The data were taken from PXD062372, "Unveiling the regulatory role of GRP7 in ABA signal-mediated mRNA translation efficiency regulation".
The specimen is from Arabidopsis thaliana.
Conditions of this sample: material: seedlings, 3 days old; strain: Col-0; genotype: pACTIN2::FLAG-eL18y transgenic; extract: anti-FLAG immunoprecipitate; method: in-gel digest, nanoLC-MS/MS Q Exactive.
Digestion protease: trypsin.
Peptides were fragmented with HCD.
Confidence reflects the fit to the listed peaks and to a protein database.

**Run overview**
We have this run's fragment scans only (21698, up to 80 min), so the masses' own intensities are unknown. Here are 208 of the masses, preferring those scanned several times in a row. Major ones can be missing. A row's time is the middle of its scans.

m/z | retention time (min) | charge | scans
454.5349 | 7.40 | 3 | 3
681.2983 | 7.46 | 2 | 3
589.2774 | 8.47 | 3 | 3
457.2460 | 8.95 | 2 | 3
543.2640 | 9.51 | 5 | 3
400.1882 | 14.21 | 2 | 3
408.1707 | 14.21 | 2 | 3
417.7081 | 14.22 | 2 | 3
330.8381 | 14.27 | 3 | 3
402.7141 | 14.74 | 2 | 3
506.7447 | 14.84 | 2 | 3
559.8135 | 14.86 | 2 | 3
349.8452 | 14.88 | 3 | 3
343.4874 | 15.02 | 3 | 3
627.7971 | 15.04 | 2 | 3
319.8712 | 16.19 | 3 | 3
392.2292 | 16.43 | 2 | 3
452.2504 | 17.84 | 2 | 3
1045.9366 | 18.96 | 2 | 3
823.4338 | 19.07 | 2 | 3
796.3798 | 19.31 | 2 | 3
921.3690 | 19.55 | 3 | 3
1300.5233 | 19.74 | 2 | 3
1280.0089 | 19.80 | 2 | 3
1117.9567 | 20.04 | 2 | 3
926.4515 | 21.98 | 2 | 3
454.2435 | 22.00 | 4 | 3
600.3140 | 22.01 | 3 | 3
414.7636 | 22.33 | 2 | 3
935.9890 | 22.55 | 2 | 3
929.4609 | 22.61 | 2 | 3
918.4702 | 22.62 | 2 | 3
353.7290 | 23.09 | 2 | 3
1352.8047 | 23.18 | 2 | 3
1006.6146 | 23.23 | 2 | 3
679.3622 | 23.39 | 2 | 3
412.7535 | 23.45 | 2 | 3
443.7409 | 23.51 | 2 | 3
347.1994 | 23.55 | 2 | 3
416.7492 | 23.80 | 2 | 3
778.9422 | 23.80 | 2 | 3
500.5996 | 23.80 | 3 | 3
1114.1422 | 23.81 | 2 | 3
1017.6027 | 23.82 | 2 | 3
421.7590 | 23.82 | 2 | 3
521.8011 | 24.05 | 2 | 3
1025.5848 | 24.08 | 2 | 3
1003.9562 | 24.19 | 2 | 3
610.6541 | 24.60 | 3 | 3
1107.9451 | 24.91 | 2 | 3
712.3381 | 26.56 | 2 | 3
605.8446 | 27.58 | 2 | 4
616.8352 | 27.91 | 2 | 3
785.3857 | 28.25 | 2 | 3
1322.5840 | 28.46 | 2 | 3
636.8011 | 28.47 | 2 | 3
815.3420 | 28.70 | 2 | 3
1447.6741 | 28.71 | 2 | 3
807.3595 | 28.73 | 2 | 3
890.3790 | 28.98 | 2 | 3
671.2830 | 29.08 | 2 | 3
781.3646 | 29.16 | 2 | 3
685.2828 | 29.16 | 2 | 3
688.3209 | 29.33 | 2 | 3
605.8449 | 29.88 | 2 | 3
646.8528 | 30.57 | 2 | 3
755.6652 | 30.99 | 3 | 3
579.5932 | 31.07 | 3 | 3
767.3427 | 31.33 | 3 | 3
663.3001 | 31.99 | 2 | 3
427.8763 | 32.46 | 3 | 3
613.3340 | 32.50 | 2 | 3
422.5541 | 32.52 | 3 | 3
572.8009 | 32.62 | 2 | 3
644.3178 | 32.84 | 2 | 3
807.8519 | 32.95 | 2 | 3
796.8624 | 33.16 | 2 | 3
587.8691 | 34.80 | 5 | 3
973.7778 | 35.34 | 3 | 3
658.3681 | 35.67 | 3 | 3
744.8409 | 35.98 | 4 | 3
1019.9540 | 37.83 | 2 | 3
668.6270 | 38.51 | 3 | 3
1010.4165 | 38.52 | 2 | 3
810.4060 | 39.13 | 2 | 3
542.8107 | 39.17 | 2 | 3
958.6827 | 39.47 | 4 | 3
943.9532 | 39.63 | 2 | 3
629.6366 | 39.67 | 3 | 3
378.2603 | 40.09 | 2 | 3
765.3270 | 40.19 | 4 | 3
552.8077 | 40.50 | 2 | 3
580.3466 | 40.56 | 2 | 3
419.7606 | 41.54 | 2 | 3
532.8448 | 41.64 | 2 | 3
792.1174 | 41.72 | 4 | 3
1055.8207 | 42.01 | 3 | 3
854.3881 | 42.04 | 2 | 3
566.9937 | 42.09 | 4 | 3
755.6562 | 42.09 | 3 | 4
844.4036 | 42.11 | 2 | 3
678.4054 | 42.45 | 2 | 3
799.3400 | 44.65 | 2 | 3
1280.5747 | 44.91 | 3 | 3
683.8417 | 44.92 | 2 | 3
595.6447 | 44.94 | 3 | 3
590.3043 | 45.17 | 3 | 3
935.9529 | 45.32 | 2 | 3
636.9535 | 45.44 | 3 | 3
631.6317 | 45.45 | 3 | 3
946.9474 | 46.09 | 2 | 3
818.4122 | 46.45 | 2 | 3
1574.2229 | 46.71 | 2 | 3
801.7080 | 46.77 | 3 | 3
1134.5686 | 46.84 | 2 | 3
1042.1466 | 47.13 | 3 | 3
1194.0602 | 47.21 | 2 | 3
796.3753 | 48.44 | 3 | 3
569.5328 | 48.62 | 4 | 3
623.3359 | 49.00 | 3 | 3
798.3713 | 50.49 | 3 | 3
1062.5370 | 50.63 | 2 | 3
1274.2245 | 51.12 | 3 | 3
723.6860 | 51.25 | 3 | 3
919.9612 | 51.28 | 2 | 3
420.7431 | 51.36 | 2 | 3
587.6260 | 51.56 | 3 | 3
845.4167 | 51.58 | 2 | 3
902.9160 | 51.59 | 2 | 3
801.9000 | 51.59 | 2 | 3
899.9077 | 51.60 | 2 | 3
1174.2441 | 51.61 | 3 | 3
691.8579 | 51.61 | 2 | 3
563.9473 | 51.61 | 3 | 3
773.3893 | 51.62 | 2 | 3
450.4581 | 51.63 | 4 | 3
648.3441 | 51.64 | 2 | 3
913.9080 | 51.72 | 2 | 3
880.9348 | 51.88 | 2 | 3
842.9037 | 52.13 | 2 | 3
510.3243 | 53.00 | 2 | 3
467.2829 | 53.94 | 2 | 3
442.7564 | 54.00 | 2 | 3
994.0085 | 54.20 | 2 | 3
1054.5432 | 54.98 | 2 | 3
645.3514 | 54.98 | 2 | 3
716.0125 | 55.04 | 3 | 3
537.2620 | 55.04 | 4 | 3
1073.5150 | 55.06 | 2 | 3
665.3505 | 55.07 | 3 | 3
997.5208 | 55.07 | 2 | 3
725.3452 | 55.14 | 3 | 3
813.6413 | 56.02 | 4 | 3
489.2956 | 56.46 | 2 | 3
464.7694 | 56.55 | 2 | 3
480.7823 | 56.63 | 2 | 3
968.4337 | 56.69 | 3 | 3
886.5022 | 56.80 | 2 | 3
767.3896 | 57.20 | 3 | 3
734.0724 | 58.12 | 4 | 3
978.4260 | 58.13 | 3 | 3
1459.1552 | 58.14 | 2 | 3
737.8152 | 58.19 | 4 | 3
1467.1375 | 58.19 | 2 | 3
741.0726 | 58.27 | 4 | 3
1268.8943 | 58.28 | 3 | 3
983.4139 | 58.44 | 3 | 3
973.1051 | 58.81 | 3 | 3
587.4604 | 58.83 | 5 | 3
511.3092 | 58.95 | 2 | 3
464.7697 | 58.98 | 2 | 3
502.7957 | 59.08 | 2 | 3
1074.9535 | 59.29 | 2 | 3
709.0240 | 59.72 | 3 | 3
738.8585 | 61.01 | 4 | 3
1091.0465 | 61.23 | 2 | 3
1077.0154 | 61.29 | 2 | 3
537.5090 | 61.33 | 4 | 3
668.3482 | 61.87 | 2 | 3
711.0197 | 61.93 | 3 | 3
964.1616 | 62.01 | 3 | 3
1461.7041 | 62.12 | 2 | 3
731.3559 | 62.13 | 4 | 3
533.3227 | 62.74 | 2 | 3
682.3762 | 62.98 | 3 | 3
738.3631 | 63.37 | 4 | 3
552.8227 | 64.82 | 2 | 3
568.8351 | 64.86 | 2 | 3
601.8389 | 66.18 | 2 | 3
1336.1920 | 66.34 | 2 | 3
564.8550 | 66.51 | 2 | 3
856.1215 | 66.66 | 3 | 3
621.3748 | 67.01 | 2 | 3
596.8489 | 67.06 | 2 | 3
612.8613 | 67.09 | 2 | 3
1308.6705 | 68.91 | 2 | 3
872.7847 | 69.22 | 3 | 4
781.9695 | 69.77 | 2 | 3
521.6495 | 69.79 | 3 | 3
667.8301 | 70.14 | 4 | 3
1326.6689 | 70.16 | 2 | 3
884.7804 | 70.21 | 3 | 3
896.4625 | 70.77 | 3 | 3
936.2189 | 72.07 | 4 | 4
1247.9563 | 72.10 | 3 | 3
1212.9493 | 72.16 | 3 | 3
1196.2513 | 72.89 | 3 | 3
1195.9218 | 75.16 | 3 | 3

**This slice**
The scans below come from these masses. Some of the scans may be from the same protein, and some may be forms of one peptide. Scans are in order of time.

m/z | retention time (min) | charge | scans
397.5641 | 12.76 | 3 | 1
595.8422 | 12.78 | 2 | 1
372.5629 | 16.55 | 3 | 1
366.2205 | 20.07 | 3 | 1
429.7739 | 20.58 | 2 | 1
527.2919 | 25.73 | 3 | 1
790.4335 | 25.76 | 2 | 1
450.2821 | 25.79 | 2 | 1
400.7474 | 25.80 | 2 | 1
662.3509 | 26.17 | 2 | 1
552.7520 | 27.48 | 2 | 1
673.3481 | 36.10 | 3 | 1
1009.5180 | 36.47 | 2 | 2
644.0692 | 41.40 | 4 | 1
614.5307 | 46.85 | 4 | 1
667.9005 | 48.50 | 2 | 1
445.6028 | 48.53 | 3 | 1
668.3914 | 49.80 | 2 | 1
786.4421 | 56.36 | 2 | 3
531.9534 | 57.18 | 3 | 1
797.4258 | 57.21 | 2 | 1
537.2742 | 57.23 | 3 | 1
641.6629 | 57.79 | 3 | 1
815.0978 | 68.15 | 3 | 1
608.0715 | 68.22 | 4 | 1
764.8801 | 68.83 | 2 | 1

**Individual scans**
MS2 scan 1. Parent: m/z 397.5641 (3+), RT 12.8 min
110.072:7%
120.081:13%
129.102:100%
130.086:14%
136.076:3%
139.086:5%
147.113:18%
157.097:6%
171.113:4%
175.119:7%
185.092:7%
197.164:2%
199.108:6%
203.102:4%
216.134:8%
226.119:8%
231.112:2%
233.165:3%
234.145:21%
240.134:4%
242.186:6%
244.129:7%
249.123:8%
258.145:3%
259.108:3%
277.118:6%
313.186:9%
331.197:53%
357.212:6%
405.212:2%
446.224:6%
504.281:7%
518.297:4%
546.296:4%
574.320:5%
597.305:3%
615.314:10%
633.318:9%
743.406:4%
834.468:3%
Identified fragments: y_1 (147.113) | y_2 (234.145) | y_3 (331.197) | y_4 (446.224) | y_5 (574.320) | y_7 (834.468) | b_3 (357.212) | b_4 (504.281) | y_1-H2O (129.102) | y_1-NH3 (130.086) | y_2-H2O (216.134) | y_3-H2O (313.186) | y_3-H2O++ (157.097) | b_4-NH3++ (244.129) | internal PS (185.092) | internal KE-H2O (240.134) | internal LK (242.186) | internal EF-CO (249.123) | internal KE (258.145) | internal EF-H2O (259.108) | internal EF (277.118) | internal KEF (405.212) | internal KEFL (518.297) | imm F (120.081)
Putative peptide: VKEFLKDPSK
Posterior probability: 99%
From: Large ribosomal subunit protein uL10x (RPP0C, P57691)

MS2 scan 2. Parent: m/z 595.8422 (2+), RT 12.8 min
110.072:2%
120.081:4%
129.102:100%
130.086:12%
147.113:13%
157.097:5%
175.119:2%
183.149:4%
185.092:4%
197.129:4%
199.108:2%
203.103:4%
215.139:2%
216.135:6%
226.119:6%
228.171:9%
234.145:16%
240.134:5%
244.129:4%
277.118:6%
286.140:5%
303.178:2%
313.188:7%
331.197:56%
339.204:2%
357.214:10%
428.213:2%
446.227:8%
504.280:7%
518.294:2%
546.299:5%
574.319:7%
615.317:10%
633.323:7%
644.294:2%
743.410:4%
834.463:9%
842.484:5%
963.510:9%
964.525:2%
Same neutral mass as scan 1, at another charge and at about the same time. The peaks in common include that scan's b_3, b_4, y_1, y_2, y_3, y_4, y_5 and y_7.
Identified fragments: y_1 (147.113) | y_2 (234.145) | y_3 (331.197) | y_4 (446.227) | y_5 (574.319) | y_7 (834.463) | y_8 (963.510) | b_2 (228.171) | b_3 (357.214) | b_4 (504.280) | y_1-H2O (129.102) | y_1-NH3 (130.086) | y_2-H2O (216.135) | y_3-H2O (313.188) | y_4-H2O (428.213) | b_3-H2O (339.204) | b_7-H2O (842.484) | internal PS-CO (157.097) | internal PS (185.092) | internal KD (244.129) | internal EF (277.118) | internal KEFL (518.294) | imm F (120.081)
Putative peptide: VKEFLKDPSK
Posterior probability: 99%
From: Large ribosomal subunit protein uL10x (RPP0C, P57691)

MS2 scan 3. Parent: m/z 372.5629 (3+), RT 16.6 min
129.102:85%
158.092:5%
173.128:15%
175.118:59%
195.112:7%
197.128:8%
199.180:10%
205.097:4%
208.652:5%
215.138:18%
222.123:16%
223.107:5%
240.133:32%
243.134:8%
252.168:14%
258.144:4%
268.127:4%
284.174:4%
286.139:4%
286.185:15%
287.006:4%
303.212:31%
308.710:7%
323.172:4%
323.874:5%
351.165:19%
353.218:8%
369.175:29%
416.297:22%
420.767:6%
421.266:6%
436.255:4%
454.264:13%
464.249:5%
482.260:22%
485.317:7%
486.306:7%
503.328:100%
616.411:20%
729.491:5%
Identified fragments: y_1 (175.118) | y_2 (303.212) | y_3 (416.297) | y_3++ (208.652) | y_4 (503.328) | y_4++ (252.168) | y_5 (616.411) | y_5++ (308.710) | y_6 (729.491) | b_2 (258.144) | y_1-NH3 (158.092) | y_2-NH3 (286.185) | y_4-H2O (485.317) | y_4-NH3 (486.306) | y_7-H2O++ (420.767) | b_2-H2O (240.133) | b_3-H2O (369.175) | b_4-H2O (482.260) | internal EL-CO (215.138) | internal EL (243.134) | y_7-H2O++ M+1 (421.266)
Putative peptide: EKELISLKR
Posterior probability: 99%
From: Large ribosomal subunit protein uL30y (RPL7B, P60040)

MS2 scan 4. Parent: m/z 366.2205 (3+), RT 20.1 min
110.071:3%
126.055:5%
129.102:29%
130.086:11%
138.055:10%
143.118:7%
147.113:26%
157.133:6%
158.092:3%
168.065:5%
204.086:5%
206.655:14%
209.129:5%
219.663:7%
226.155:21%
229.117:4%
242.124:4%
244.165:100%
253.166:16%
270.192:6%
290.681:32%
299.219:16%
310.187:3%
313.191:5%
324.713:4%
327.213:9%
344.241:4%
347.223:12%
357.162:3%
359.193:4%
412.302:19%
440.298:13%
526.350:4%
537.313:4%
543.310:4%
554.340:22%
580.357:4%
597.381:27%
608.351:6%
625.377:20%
Identified fragments: y_1 (147.113) | y_2 (244.165) | y_3 (359.193) | y_5 (543.310) | b_2 (270.192) | b_3 (327.213) | b_4 (440.298) | b_5 (554.340) | b_6 (625.377) | b_6++ (313.191) | y_1-H2O (129.102) | y_1-NH3 (130.086) | y_2-H2O (226.155) | b_2-NH3 (253.166) | b_3-NH3 (310.187) | b_5-NH3 (537.313) | b_6-NH3 (608.351) | a_3 (299.219) | a_4 (412.302) | a_6 (597.381) | internal ID (229.117)
Putative peptide: IRGINAIDPK
Posterior probability: 99%
From: Large ribosomal subunit protein uL30y (RPL7B, P60040) (or a close relative)

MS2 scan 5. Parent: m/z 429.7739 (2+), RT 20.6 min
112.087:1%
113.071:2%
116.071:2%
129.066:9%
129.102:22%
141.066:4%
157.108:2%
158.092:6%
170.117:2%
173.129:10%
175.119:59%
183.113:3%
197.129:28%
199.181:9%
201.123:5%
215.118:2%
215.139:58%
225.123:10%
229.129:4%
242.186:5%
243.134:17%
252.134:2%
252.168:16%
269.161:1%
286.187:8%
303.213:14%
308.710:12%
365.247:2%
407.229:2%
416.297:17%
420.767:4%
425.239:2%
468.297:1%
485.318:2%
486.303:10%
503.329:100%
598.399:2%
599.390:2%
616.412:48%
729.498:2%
Compared with scan 3, the neutral mass is about 257.13 Da lighter. Recurring here: that scan's y_1, y_2, y_3, y_4, y_4++, y_5, y_5++ and y_6.
Identified fragments: y_1 (175.119) | y_2 (303.213) | y_3 (416.297) | y_4 (503.329) | y_4++ (252.168) | y_5 (616.412) | y_5++ (308.710) | y_6 (729.498) | b_2 (243.134) | y_1-H2O (157.108) | y_1-NH3 (158.092) | y_2-NH3 (286.187) | y_4-H2O (485.318) | y_4-NH3 (486.303) | y_5-H2O (598.399) | y_5-NH3 (599.390) | b_2-H2O (225.123) | b_4-H2O (425.239) | a_2 (215.139) | p-H2O++ (420.767) | internal IS-CO (173.129) | internal IS-H2O (183.113) | internal IS (201.123) | internal LK (242.186) | imm R-NH3 (112.087)
Putative peptide: ELISLKR
Posterior probability: 99%
From: Large ribosomal subunit protein uL30y (RPL7B, P60040)

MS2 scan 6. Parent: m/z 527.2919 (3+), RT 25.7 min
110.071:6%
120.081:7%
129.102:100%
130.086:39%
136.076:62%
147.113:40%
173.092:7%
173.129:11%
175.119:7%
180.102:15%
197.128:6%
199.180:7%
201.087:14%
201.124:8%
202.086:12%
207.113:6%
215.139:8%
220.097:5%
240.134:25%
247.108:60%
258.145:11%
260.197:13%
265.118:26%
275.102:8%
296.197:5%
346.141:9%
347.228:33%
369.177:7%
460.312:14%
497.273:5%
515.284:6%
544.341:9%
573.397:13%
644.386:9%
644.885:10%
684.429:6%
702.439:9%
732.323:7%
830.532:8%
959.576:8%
Identified fragments: y_1 (147.113) | y_2 (260.197) | y_3 (347.228) | y_4 (460.312) | y_5 (573.397) | y_6 (702.439) | y_7 (830.532) | y_8 (959.576) | y_9++ (544.341) | y_11++ (644.386) | y_1-H2O (129.102) | y_1-NH3 (130.086) | y_6-H2O (684.429) | b_2-H2O (275.102) | b_3-H2O (346.141) | b_6-H2O (732.323) | a_2 (265.118) | internal AE-CO (173.092) | internal IS-CO (173.129) | internal AE (201.087) | internal IS (201.124) | internal EK-H2O (240.134) | internal EK (258.145) | internal EKEK (515.284) | imm Y (136.076) | y_11++ M+1 (644.885)
Putative peptide: EYAEKEKELISLK
Posterior probability: 99%
From: Large ribosomal subunit protein uL30y (RPL7B, P60040)

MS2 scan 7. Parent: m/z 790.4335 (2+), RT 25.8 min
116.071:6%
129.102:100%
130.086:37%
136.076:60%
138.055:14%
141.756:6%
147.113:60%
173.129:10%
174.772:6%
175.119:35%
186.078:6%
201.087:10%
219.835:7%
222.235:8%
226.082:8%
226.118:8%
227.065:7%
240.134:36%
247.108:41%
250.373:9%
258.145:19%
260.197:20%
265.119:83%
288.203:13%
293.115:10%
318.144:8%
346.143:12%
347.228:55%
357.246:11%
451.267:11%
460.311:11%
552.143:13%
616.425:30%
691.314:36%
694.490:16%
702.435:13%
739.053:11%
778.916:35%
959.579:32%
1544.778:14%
The same neutral mass as scan 6, in a different charge state and at about the same time. The peaks in common include scan 6's y_1, y_2, y_3, y_4, y_6 and y_8.
Identified fragments: y_1 (147.113) | y_2 (260.197) | y_3 (347.228) | y_4 (460.311) | y_6 (702.435) | y_8 (959.579) | b_2 (293.115) | y_1-H2O (129.102) | y_1-NH3 (130.086) | b_3-H2O (346.143) | a_2 (265.119) | internal AE (201.087) | internal EK-H2O (240.134) | internal EK (258.145) | imm Y (136.076)
Putative peptide: EYAEKEKELISLK
Posterior probability: 99%
From: Large ribosomal subunit protein uL30y (RPL7B, P60040)

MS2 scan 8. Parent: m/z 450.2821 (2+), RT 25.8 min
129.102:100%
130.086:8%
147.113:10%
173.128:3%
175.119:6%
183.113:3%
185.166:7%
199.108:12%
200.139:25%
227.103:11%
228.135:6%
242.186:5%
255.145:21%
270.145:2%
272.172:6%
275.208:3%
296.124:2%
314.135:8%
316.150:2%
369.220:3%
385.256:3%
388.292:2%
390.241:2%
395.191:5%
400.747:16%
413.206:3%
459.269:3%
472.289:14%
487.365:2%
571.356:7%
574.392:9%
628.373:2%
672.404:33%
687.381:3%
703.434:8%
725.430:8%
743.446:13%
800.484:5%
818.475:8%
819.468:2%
Identified fragments: y_1 (147.113) | y_2 (275.208) | y_3 (388.292) | y_4 (487.365) | y_5 (574.392) | y_6 (703.434) | y_7 (800.484) | y_7++ (400.747) | b_4 (413.206) | y_1-H2O (129.102) | y_1-NH3 (130.086) | b_4-H2O (395.191)
Putative peptide: VPESVLKK
Posterior probability: 99%
From: Large ribosomal subunit protein uL30y (RPL7B, P60040) (or a close relative)

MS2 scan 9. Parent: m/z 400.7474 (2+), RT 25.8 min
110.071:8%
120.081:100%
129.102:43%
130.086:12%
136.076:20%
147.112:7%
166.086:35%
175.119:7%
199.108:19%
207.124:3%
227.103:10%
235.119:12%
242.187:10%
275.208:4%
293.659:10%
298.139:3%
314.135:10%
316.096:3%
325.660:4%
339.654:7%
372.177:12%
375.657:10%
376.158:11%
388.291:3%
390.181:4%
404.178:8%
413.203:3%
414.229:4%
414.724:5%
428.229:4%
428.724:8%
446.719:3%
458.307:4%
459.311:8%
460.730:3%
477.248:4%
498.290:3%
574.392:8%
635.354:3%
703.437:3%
Against scan 8, this peptide measures about 99.07 Da lighter. Shared peaks include scan 8's y_1, y_2, y_3, y_5 and y_6. Moved by the same mass: that scan's b_4 to 314.135 (b_3 here).
Identified fragments: y_1 (147.112) | y_2 (275.208) | y_3 (388.291) | y_5 (574.392) | y_6 (703.437) | b_2 (227.103) | b_3 (314.135) | b_4 (413.203) | y_1-H2O (129.102) | y_1-NH3 (130.086) | a_2 (199.108)
Putative peptide: PESVLKK
Posterior probability: 99%
From: Large ribosomal subunit protein uL30y (RPL7B, P60040) (or a close relative)

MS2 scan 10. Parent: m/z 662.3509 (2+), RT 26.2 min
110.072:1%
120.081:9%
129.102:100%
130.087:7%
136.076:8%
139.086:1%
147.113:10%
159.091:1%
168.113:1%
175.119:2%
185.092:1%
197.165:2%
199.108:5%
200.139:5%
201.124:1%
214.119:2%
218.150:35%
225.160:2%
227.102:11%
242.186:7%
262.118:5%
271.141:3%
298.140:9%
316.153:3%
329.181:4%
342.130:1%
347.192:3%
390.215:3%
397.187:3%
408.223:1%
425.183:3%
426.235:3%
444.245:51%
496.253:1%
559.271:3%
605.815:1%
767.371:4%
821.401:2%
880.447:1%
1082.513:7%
Identified fragments: y_1 (147.113) | y_2 (218.150) | y_3 (347.192) | y_4 (444.245) | y_5 (559.271) | y_7 (821.401) | y_10 (1082.513) | b_2 (242.186) | y_1-H2O (129.102) | y_1-NH3 (130.087) | y_2-H2O (200.139) | y_2-NH3 (201.124) | y_3-H2O (329.181) | y_4-H2O (426.235) | b_2-NH3 (225.160) | internal PE-CO (199.108) | internal PE (227.102) | internal GGF (262.118) | internal PEA (298.140) | internal DPE (342.130) | internal KGGF (390.215) | internal GGFY (425.183) | imm F (120.081) | imm Y (136.076)
Putative peptide: LKGGFYVDPEAK
Posterior probability: 99%
From: Large ribosomal subunit protein uL30y (RPL7B, P60040) (or a close relative)

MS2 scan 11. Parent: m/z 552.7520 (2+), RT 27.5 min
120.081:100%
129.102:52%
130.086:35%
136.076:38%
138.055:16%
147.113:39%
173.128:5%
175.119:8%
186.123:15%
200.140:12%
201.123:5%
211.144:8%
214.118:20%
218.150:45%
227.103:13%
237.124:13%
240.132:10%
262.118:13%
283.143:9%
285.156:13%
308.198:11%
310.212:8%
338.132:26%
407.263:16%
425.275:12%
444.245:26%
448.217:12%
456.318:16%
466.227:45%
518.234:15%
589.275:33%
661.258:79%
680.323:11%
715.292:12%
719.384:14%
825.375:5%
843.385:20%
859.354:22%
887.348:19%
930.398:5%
Relative to scan 10, this peptide measures about 219.20 Da lighter. Recurring here: that scan's y_1, y_2 and y_4.
Identified fragments: y_1 (147.113) | y_2 (218.150) | y_4 (444.245) | y_6 (680.323) | y_7 (843.385) | b_3 (262.118) | b_6 (661.258) | b_8 (887.348) | y_1-H2O (129.102) | y_1-NH3 (130.086) | y_2-H2O (200.140) | y_2-NH3 (201.123) | y_7-H2O (825.375) | a_8 (859.354) | internal PE (227.103) | imm F (120.081) | imm Y (136.076)
Putative peptide: GGFYVDPEAK with a sodium ion in place of a proton (+21.982 Da) (unlocalised)
Posterior probability: 90%
From: Large ribosomal subunit protein uL30y (RPL7B, P60040) (or a close relative)

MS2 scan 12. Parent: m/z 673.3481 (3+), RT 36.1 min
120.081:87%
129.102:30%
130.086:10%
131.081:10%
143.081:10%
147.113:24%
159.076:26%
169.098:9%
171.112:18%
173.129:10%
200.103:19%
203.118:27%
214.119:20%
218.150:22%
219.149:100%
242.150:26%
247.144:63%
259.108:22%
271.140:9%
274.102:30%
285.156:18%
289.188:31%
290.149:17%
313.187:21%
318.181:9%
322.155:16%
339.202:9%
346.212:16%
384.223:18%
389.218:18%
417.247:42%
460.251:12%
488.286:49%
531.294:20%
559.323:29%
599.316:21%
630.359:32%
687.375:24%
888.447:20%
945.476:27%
Identified fragments: y_1 (147.113) | y_2 (218.150) | y_3 (289.188) | y_8 (687.375) | y_11 (888.447) | y_12 (945.476) | b_2 (247.144) | b_3 (346.212) | b_4 (417.247) | b_5 (488.286) | b_6 (559.323) | b_7 (630.359) | y_1-H2O (129.102) | y_1-NH3 (130.086) | y_7-NH3 (599.316) | a_2 (219.149) | internal SA-CO (131.081) | internal AA (143.081) | internal SA (159.076) | internal VA (171.112) | internal AQ (200.103) | internal AAA (214.119) | internal VAA (242.150) | internal AQA (271.140) | internal SAD (274.102) | internal AAAA (285.156) | internal VAAA (313.187) | imm F (120.081)
Putative peptide: FVVAAAAVSADAGGGSAQAGAAAK
Posterior probability: 99%
From: Large ribosomal subunit protein uL10x (RPP0C, P57691)

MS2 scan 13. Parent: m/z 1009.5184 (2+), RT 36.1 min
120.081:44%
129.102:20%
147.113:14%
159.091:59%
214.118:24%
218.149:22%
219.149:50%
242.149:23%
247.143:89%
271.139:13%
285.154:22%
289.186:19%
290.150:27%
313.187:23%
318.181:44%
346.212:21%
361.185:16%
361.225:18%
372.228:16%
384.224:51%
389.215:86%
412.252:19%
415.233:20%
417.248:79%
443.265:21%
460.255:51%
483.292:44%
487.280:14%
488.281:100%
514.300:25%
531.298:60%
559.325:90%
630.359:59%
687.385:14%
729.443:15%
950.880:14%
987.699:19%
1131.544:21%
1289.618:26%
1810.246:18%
Same neutral mass as scan 12, at another charge and at about the same time. Shared peaks include scan 12's b_4, b_5, b_6, b_7, y_1, y_2, y_3 and y_8.
Identified fragments: y_1 (147.113) | y_2 (218.149) | y_3 (289.186) | y_8 (687.385) | y_14 (1131.544) | y_16 (1289.618) | b_2 (247.143) | b_3 (346.212) | b_4 (417.248) | b_5 (488.281) | b_6 (559.325) | b_7 (630.359) | b_8 (729.443) | y_1-H2O (129.102) | a_2 (219.149) | internal AAA (214.118) | internal VAA (242.149) | internal AQA (271.139) | internal AAAA (285.154) | internal VAAA (313.187) | imm F (120.081)
Putative peptide: FVVAAAAVSADAGGGSAQAGAAAK
Posterior probability: 99%
From: Large ribosomal subunit protein uL10x (RPP0C, P57691)

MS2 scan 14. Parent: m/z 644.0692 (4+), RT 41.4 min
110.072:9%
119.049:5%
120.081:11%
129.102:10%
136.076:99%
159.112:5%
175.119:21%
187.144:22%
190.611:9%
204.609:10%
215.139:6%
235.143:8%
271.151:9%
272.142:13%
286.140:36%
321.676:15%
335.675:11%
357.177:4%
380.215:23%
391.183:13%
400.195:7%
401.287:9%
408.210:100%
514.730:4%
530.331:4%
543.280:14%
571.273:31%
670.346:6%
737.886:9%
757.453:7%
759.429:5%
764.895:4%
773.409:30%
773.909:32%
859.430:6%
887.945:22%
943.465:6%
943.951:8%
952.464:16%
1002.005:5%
Identified fragments: y_1 (175.119) | y_3 (401.287) | y_4 (530.331) | y_6 (757.453) | y_12++ (737.886) | y_13++ (773.409) | y_15++ (859.430) | y_16++ (887.945) | y_17++ (952.464) | y_18++ (1002.005) | b_2 (271.151) | b_3 (408.210) | b_3++ (204.609) | b_4 (571.273) | b_4++ (286.140) | b_5 (670.346) | b_5++ (335.675) | b_6++ (400.195) | b_9++ (514.730) | y_13-NH3++ (764.895) | y_17-H2O++ (943.465) | y_17-NH3++ (943.951) | b_3-NH3 (391.183) | a_3 (380.215) | a_4 (543.280) | internal INE (357.177) | imm H (110.072) | imm F (120.081) | imm Y (136.076) | y_13++ M+1 (773.909)
Putative peptide: RNHYVEGGDAGNRENFINELIR
Posterior probability: 99%
From: Large ribosomal subunit protein uL30y (RPL7B, P60040)

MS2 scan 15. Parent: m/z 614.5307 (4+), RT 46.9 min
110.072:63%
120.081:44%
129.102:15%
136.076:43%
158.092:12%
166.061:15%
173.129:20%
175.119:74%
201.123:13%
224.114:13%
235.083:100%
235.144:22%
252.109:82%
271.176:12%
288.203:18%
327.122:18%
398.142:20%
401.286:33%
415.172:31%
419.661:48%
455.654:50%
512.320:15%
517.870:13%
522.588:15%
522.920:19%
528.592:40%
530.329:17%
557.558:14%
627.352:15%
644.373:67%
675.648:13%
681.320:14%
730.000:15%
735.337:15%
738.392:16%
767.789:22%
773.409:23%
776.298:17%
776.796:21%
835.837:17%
Relative to scan 14, this peptide measures about 118.15 Da lighter. The peaks in common include that scan's y_1, y_3, y_4 and y_13++. Moved by the same mass, divided by the ion's charge: scan 14's b_9++ to 455.654 (b_8++ here).
Identified fragments: y_1 (175.119) | y_2 (288.203) | y_3 (401.286) | y_4 (530.329) | y_5 (644.373) | y_13++ (773.409) | y_19+++ (735.337) | b_2 (252.109) | b_3 (415.172) | b_7++ (398.142) | b_8++ (455.654) | b_14++ (776.298) | b_14+++ (517.870) | y_1-NH3 (158.092) | y_2-NH3 (271.176) | y_4-H2O (512.320) | y_5-NH3 (627.352) | b_2-NH3 (235.083) | b_14-NH3++ (767.789) | a_2 (224.114) | imm H (110.072) | imm F (120.081) | imm Y (136.076) | b_14++ M+1 (776.796)
Putative peptide: NHYVEGGDAGNRENFINELIR plus a calcium ion in place of two protons (+37.947 Da), site not determined
Posterior probability: 90%
From: Large ribosomal subunit protein uL30y (RPL7B, P60040)

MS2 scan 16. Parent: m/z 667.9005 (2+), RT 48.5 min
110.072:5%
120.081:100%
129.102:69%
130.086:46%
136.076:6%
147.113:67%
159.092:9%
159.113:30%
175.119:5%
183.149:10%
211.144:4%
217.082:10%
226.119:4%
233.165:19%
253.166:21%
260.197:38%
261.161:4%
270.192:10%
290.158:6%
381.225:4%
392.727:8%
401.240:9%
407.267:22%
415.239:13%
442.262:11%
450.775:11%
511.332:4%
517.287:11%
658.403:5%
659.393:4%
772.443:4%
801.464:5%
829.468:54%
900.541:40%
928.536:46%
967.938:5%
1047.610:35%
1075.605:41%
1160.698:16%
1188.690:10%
Identified fragments: y_1 (147.113) | y_2 (260.197) | y_3 (407.267) | b_2 (270.192) | b_4 (511.332) | b_5 (658.403) | b_6 (772.443) | b_7 (829.468) | b_7++ (415.239) | b_8 (928.536) | b_9 (1075.605) | b_10 (1188.690) | y_1-H2O (129.102) | y_1-NH3 (130.086) | b_2-NH3 (253.166) | b_3-NH3 (381.225) | a_8 (900.541) | a_9 (1047.610) | a_10 (1160.698) | p-NH3++ (659.393) | internal IF-CO (233.165) | internal IF (261.161) | imm F (120.081)
Putative peptide: LRQIFNGVFLK
Posterior probability: 99%
From: Large ribosomal subunit protein uL30y (RPL7B, P60040) (or a close relative)

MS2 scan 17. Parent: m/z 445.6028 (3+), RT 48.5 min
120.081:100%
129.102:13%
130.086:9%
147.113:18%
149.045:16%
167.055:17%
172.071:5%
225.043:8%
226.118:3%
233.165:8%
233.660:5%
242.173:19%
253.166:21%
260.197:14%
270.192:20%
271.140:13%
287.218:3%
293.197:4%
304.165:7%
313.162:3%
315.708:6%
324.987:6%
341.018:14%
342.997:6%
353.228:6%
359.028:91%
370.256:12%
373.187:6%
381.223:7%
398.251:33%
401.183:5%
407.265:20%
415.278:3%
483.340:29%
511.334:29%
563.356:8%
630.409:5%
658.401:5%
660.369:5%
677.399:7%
Same neutral mass as scan 16, in a different charge state and at about the same time. Recurring here: scan 16's b_2, b_4, b_5, y_1, y_2 and y_3.
Identified fragments: y_1 (147.113) | y_2 (260.197) | y_3 (407.265) | y_5 (563.356) | y_6 (677.399) | b_2 (270.192) | b_3 (398.251) | b_4 (511.334) | b_5 (658.401) | y_1-H2O (129.102) | y_1-NH3 (130.086) | y_6-NH3 (660.369) | b_2-NH3 (253.166) | b_3-NH3 (381.223) | a_3 (370.256) | a_4 (483.340) | a_5 (630.409) | internal NG (172.071) | internal NGV (271.140) | internal GVF (304.165) | imm F (120.081)
Putative peptide: LRQIFNGVFLK
Posterior probability: 99%
From: Large ribosomal subunit protein uL30y (RPL7B, P60040) (or a close relative)

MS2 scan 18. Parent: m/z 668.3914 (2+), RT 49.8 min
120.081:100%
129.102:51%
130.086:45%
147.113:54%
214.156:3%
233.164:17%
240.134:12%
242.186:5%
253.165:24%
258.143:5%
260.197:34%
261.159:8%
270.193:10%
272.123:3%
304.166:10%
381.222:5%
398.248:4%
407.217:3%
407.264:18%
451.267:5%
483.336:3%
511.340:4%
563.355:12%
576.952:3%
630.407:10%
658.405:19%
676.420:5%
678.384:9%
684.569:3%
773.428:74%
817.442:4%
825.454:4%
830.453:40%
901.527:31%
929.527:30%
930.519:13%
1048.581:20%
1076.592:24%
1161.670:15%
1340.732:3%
Against scan 17, the neutral mass is about 0.98 Da heavier. The peaks in common include that scan's b_2, b_3, b_4, b_5, y_1, y_2, y_3 and y_5. Shifted by that mass: that scan's y_6 to 678.384.
Identified fragments: y_1 (147.113) | y_2 (260.197) | y_3 (407.264) | y_5 (563.355) | y_6 (678.384) | y_7 (825.454) | b_2 (270.193) | b_3 (398.248) | b_4 (511.340) | b_5 (658.405) | b_6 (773.428) | b_7 (830.453) | b_8 (929.527) | b_9 (1076.592) | y_1-H2O (129.102) | y_1-NH3 (130.086) | y_2-H2O (242.186) | b_2-NH3 (253.165) | b_3-NH3 (381.222) | b_7-NH3++ (407.217) | a_5 (630.407) | a_8 (901.527) | internal IF-CO (233.164) | internal IF (261.159) | internal N[+0.9840]GV (272.123) | internal GVF (304.166) | imm F (120.081)
Putative peptide: LRQIFN[+0.9840]GVFLK
Posterior probability: 99%
From: Large ribosomal subunit protein uL30y (RPL7B, P60040) (or a close relative)

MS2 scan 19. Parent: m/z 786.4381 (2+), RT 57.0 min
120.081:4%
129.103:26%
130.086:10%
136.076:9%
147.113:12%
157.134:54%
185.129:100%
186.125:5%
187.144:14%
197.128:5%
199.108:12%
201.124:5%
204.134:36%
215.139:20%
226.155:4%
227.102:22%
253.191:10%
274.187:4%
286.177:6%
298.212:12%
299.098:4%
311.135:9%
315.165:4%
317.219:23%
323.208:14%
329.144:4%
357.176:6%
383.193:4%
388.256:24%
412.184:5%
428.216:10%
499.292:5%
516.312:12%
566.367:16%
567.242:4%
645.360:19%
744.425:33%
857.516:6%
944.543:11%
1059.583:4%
Identified fragments: y_1 (147.113) | y_2 (204.134) | y_3 (317.219) | y_4 (388.256) | y_5 (516.312) | y_6 (645.360) | y_7 (744.425) | y_8 (857.516) | y_9 (944.543) | b_2 (185.129) | b_3 (298.212) | y_1-H2O (129.103) | y_1-NH3 (130.086) | y_2-H2O (186.125) | y_5-NH3 (499.292) | a_2 (157.134) | internal LT-CO (187.144) | internal LT-H2O (197.128) | internal SI (201.124) | internal LT (215.139) | internal ALT (286.177) | internal EQA-H2O (311.135) | internal NSI (315.165) | internal EQA (329.144) | internal VEQ (357.176) | internal VEQA (428.216)
Putative peptide: IALTDNSIVEQALGK
Posterior probability: 99%
From: Large ribosomal subunit protein uL30y (RPL7B, P60040)

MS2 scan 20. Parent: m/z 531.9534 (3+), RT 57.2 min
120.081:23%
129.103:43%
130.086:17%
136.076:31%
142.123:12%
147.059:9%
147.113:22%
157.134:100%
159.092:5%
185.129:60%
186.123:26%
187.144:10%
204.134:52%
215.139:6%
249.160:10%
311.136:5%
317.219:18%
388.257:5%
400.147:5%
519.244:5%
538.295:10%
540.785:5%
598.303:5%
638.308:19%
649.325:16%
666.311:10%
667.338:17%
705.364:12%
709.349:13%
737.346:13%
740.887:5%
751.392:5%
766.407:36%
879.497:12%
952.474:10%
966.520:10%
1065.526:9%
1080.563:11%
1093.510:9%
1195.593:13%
Against scan 19, the neutral mass is about 21.98 Da heavier. Shared peaks include scan 19's b_2, y_1, y_2, y_3 and y_4. Moved by the same mass: that scan's y_6 to 667.338, y_7 to 766.407, y_8 to 879.497, y_9 to 966.520.
Identified fragments: y_1 (147.113) | y_2 (204.134) | y_3 (317.219) | y_4 (388.257) | y_6 (667.338) | y_7 (766.407) | y_8 (879.497) | y_9 (966.520) | y_10 (1080.563) | y_10++ (540.785) | y_11 (1195.593) | y_11++ (598.303) | y_13++ (705.364) | y_14++ (740.887) | b_2 (185.129) | y_1-H2O (129.103) | y_1-NH3 (130.086) | y_2-H2O (186.123) | y_6-H2O (649.325) | a_2 (157.134) | internal LT-CO (187.144) | internal LT (215.139)
Putative peptide: IALTDNSIVEQALGK with a sodium ion in place of a proton (+21.982 Da) (unlocalised)
Posterior probability: 90%
From: Large ribosomal subunit protein uL30y (RPL7B, P60040)

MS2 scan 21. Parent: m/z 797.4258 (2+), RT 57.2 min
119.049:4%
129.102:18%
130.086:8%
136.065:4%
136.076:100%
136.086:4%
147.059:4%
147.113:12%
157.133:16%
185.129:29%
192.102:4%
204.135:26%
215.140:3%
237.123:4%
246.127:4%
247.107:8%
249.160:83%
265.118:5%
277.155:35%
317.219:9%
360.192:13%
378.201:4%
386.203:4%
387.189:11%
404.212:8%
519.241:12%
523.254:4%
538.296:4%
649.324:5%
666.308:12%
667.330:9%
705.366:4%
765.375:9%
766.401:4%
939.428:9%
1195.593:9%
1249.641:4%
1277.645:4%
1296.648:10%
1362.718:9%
Same neutral mass as scan 20, at another charge and at about the same time. Shared peaks include that scan's b_2, y_1, y_2, y_3, y_7, y_11 and y_13++.
Identified fragments: y_1 (147.113) | y_2 (204.135) | y_3 (317.219) | y_7 (766.401) | y_11 (1195.593) | y_12 (1296.648) | y_13++ (705.366) | b_2 (185.129) | b_12 (1277.645) | y_1-H2O (129.102) | y_1-NH3 (130.086) | y_6-H2O (649.324) | a_2 (157.133) | a_12 (1249.641)
Putative peptide: IALTDNSIVEQALGK with a sodium ion in place of a proton (+21.982 Da); the site is not settled
Posterior probability: 90%
From: Large ribosomal subunit protein uL30y (RPL7B, P60040)

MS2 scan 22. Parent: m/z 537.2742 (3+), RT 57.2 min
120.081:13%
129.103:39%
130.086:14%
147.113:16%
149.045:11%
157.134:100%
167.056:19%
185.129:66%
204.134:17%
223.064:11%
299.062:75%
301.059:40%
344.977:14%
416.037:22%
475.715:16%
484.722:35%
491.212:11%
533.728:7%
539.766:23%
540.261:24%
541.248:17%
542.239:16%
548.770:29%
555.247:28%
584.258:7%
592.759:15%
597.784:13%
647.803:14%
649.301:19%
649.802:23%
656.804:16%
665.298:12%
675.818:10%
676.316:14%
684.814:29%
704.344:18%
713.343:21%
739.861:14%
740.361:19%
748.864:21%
Identified fragments: y_1 (147.113) | y_2 (204.134) | y_10++ (548.770) | y_12++ (656.804) | y_13++ (713.343) | y_14++ (748.864) | b_2 (185.129) | y_1-H2O (129.103) | y_1-NH3 (130.086) | y_6-H2O (665.298) | y_10-H2O++ (539.766) | y_10-NH3++ (540.261) | y_12-H2O++ (647.803) | y_13-H2O++ (704.344) | y_14-H2O++ (739.861) | y_14-NH3++ (740.361) | a_2 (157.134)
Putative peptide: IALTDNSIVEQALGK, carrying a calcium ion in place of two protons (+37.947 Da) at an undetermined site
Posterior probability: 40%
From: Large ribosomal subunit protein uL30y (RPL7B, P60040), if the peptide is right

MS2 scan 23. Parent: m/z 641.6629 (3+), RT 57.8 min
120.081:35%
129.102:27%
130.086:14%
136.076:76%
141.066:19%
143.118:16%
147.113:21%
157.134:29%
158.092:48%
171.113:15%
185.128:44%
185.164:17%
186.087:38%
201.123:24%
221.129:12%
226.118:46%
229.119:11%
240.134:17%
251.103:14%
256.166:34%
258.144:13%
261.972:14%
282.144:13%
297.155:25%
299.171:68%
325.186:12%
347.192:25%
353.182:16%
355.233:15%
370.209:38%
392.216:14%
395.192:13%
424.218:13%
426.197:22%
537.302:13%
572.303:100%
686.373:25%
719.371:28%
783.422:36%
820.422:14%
Identified fragments: y_1 (147.113) | y_3 (347.192) | y_5 (572.303) | y_6 (719.371) | y_7 (820.422) | b_2 (186.087) | b_3 (299.171) | b_4 (370.209) | y_1-H2O (129.102) | y_1-NH3 (130.086) | y_2-H2O (258.144) | b_3-NH3 (282.144) | b_4-NH3 (353.182) | b_6-NH3 (537.302) | a_2 (158.092) | internal AV-CO (143.118) | internal AL-CO (157.134) | internal AV (171.113) | internal AL (185.128) | internal PQ (226.118) | internal ALA (256.166) | internal PQA (297.155) | internal AIAV (355.233) | internal PQAE (426.197) | imm F (120.081) | imm Y (136.076)
Putative peptide: NALAIAVATDYTFPQAEK
Posterior probability: 90%
From: Large ribosomal subunit protein uL10x (RPP0C, P57691)

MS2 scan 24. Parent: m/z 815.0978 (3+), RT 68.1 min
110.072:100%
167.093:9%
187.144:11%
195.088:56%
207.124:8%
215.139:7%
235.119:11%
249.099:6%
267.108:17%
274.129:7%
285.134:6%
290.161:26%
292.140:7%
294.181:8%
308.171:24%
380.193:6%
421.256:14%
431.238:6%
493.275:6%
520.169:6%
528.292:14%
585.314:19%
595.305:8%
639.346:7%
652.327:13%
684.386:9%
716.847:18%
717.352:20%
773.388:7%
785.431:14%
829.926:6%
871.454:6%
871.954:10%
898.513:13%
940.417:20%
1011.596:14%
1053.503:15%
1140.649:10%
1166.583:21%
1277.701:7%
Identified fragments: y_2 (294.181) | y_3 (431.238) | y_4 (528.292) | y_5 (585.314) | y_6 (684.386) | y_7 (785.431) | y_8 (898.513) | y_9 (1011.596) | y_10 (1140.649) | y_11 (1277.701) | y_11++ (639.346) | b_2 (195.088) | b_3 (308.171) | b_4 (421.256) | b_5 (595.305) | b_8 (940.417) | b_9 (1053.503) | b_10 (1166.583) | b_11++ (652.327) | b_12++ (716.847) | b_13++ (773.388) | b_14++ (829.926) | b_3-H2O (290.161) | b_15-H2O++ (871.454) | a_2 (167.093) | internal LT-CO (187.144) | internal PH-CO (207.124) | internal LT (215.139) | internal PH (235.119) | internal HE-H2O (249.099) | internal HE (267.108) | internal HF (285.134) | internal GPH (292.140) | internal IHE (380.193) | internal LIHE (493.275) | internal C[+71.0371]TED (520.169) | imm H (110.072) | b_12++ M+1 (717.352) | b_15-H2O++ M+1 (871.954)
Putative peptide: HGIIC[+71.0371]TEDLIHEILTVGPHFK
Posterior probability: 90%
From: Large ribosomal subunit protein uL30y (RPL7B, P60040)

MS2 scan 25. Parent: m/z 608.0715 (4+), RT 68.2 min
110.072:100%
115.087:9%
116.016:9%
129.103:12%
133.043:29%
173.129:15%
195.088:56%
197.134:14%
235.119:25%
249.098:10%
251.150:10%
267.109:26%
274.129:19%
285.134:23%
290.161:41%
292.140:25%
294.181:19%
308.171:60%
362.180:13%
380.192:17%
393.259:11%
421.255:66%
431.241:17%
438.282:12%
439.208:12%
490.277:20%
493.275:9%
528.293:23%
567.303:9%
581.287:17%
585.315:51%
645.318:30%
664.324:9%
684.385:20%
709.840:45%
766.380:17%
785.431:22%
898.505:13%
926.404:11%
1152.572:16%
Compared with scan 24, this peptide measures about 14.01 Da lighter. The peaks in common include that scan's b_3, b_4, y_2, y_3, y_4, y_5, y_6 and y_7. Shifted by that mass, divided by the ion's charge: scan 24's b_5 to 581.287, b_8 to 926.404, b_10 to 1152.572, b_11++ to 645.318, b_12++ to 709.840.
Identified fragments: y_2 (294.181) | y_3 (431.241) | y_4 (528.293) | y_5 (585.315) | y_6 (684.385) | y_7 (785.431) | b_2 (195.088) | b_3 (308.171) | b_4 (421.255) | b_5 (581.287) | b_8 (926.404) | b_10 (1152.572) | b_11++ (645.318) | b_12++ (709.840) | b_13++ (766.380) | y_1-H2O (129.103) | b_3-H2O (290.161) | b_6-H2O (664.324) | a_4 (393.259) | internal PH (235.119) | internal HE-H2O (249.098) | internal IH (251.150) | internal HE (267.109) | internal HF (285.134) | internal GPH (292.140) | internal IHE-H2O (362.180) | internal IHE (380.192) | internal GPHF (439.208) | internal LIHE (493.275) | imm H (110.072) | imm C(cam) (133.043)
Putative peptide: HGIIC[+57.0215]TEDLIHEILTVGPHFK
Posterior probability: 99%
From: Large ribosomal subunit protein uL30y (RPL7B, P60040)

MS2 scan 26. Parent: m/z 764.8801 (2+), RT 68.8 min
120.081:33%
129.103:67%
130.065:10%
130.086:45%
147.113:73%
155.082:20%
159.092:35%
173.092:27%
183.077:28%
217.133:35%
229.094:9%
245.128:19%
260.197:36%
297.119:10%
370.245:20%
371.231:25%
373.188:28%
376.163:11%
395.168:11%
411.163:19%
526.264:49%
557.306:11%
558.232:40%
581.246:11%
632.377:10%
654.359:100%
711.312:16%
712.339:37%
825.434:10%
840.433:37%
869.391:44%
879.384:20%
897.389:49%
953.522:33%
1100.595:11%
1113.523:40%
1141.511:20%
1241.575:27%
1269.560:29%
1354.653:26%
Identified fragments: none
Putative peptide: unknown

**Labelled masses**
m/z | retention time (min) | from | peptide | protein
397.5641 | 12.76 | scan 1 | VKEFLKDPSK | RPP0C
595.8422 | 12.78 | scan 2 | VKEFLKDPSK | RPP0C
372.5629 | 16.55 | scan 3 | EKELISLKR | RPL7B
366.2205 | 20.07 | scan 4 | IRGINAIDPK | RPL7B (or a close relative)
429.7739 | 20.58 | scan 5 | ELISLKR | RPL7B
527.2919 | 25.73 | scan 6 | EYAEKEKELISLK | RPL7B
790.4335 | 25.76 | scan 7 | EYAEKEKELISLK | RPL7B
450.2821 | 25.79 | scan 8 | VPESVLKK | RPL7B (or a close relative)
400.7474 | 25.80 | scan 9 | PESVLKK | RPL7B (or a close relative)
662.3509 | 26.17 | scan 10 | LKGGFYVDPEAK | RPL7B (or a close relative)
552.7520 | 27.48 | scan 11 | GGFYVDPEAK + a sodium ion in place of a proton (+21.982 Da) (site open) | RPL7B (or a close relative)
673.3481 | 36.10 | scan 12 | FVVAAAAVSADAGGGSAQAGAAAK | RPP0C
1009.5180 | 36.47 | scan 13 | FVVAAAAVSADAGGGSAQAGAAAK | RPP0C
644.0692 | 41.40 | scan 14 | RNHYVEGGDAGNRENFINELIR | RPL7B
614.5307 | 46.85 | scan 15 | NHYVEGGDAGNRENFINELIR, carrying a calcium ion in place of two protons (+37.947 Da) at an undetermined site | RPL7B
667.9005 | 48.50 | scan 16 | LRQIFNGVFLK | RPL7B (or a close relative)
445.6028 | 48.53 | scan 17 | LRQIFNGVFLK | RPL7B (or a close relative)
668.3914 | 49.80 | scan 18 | LRQIFN[+0.9840]GVFLK | RPL7B (or a close relative)
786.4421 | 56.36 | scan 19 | IALTDNSIVEQALGK | RPL7B
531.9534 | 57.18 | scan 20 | IALTDNSIVEQALGK with a sodium ion in place of a proton (+21.982 Da); the site is not settled | RPL7B
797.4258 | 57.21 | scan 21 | IALTDNSIVEQALGK with a sodium ion in place of a proton (+21.982 Da) (unlocalised) | RPL7B
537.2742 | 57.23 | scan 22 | IALTDNSIVEQALGK plus a calcium ion in place of two protons (+37.947 Da), site not determined (only a guess) | RPL7B, if the peptide is right
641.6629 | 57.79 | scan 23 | NALAIAVATDYTFPQAEK | RPP0C
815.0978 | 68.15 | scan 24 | HGIIC[+71.0371]TEDLIHEILTVGPHFK | RPL7B
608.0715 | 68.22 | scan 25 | HGIIC[+57.0215]TEDLIHEILTVGPHFK | RPL7B
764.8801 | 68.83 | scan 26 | unlabelled | -

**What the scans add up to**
- Scans 1, 2, 12, 13 and 23: 3 peptides of Large ribosomal subunit protein uL10x (RPP0C, P57691). These scans cover residues 249-300 of its 323 residues.
- Scans 3, 4, 5, 6, 7, 8, 9, 10, 11, 14, 15, 16, 17, 18, 19, 20, 21, 24 and 25: 13 peptides of Large ribosomal subunit protein uL30y (RPL7B, P60040). These scans cover residues 8-15, 54-67, 71-82, 89-98, 108-118, 161-196 and 218-239 of its 242 residues. 6 of the peptides could also come from a close relative. Scan 22 may belong here too.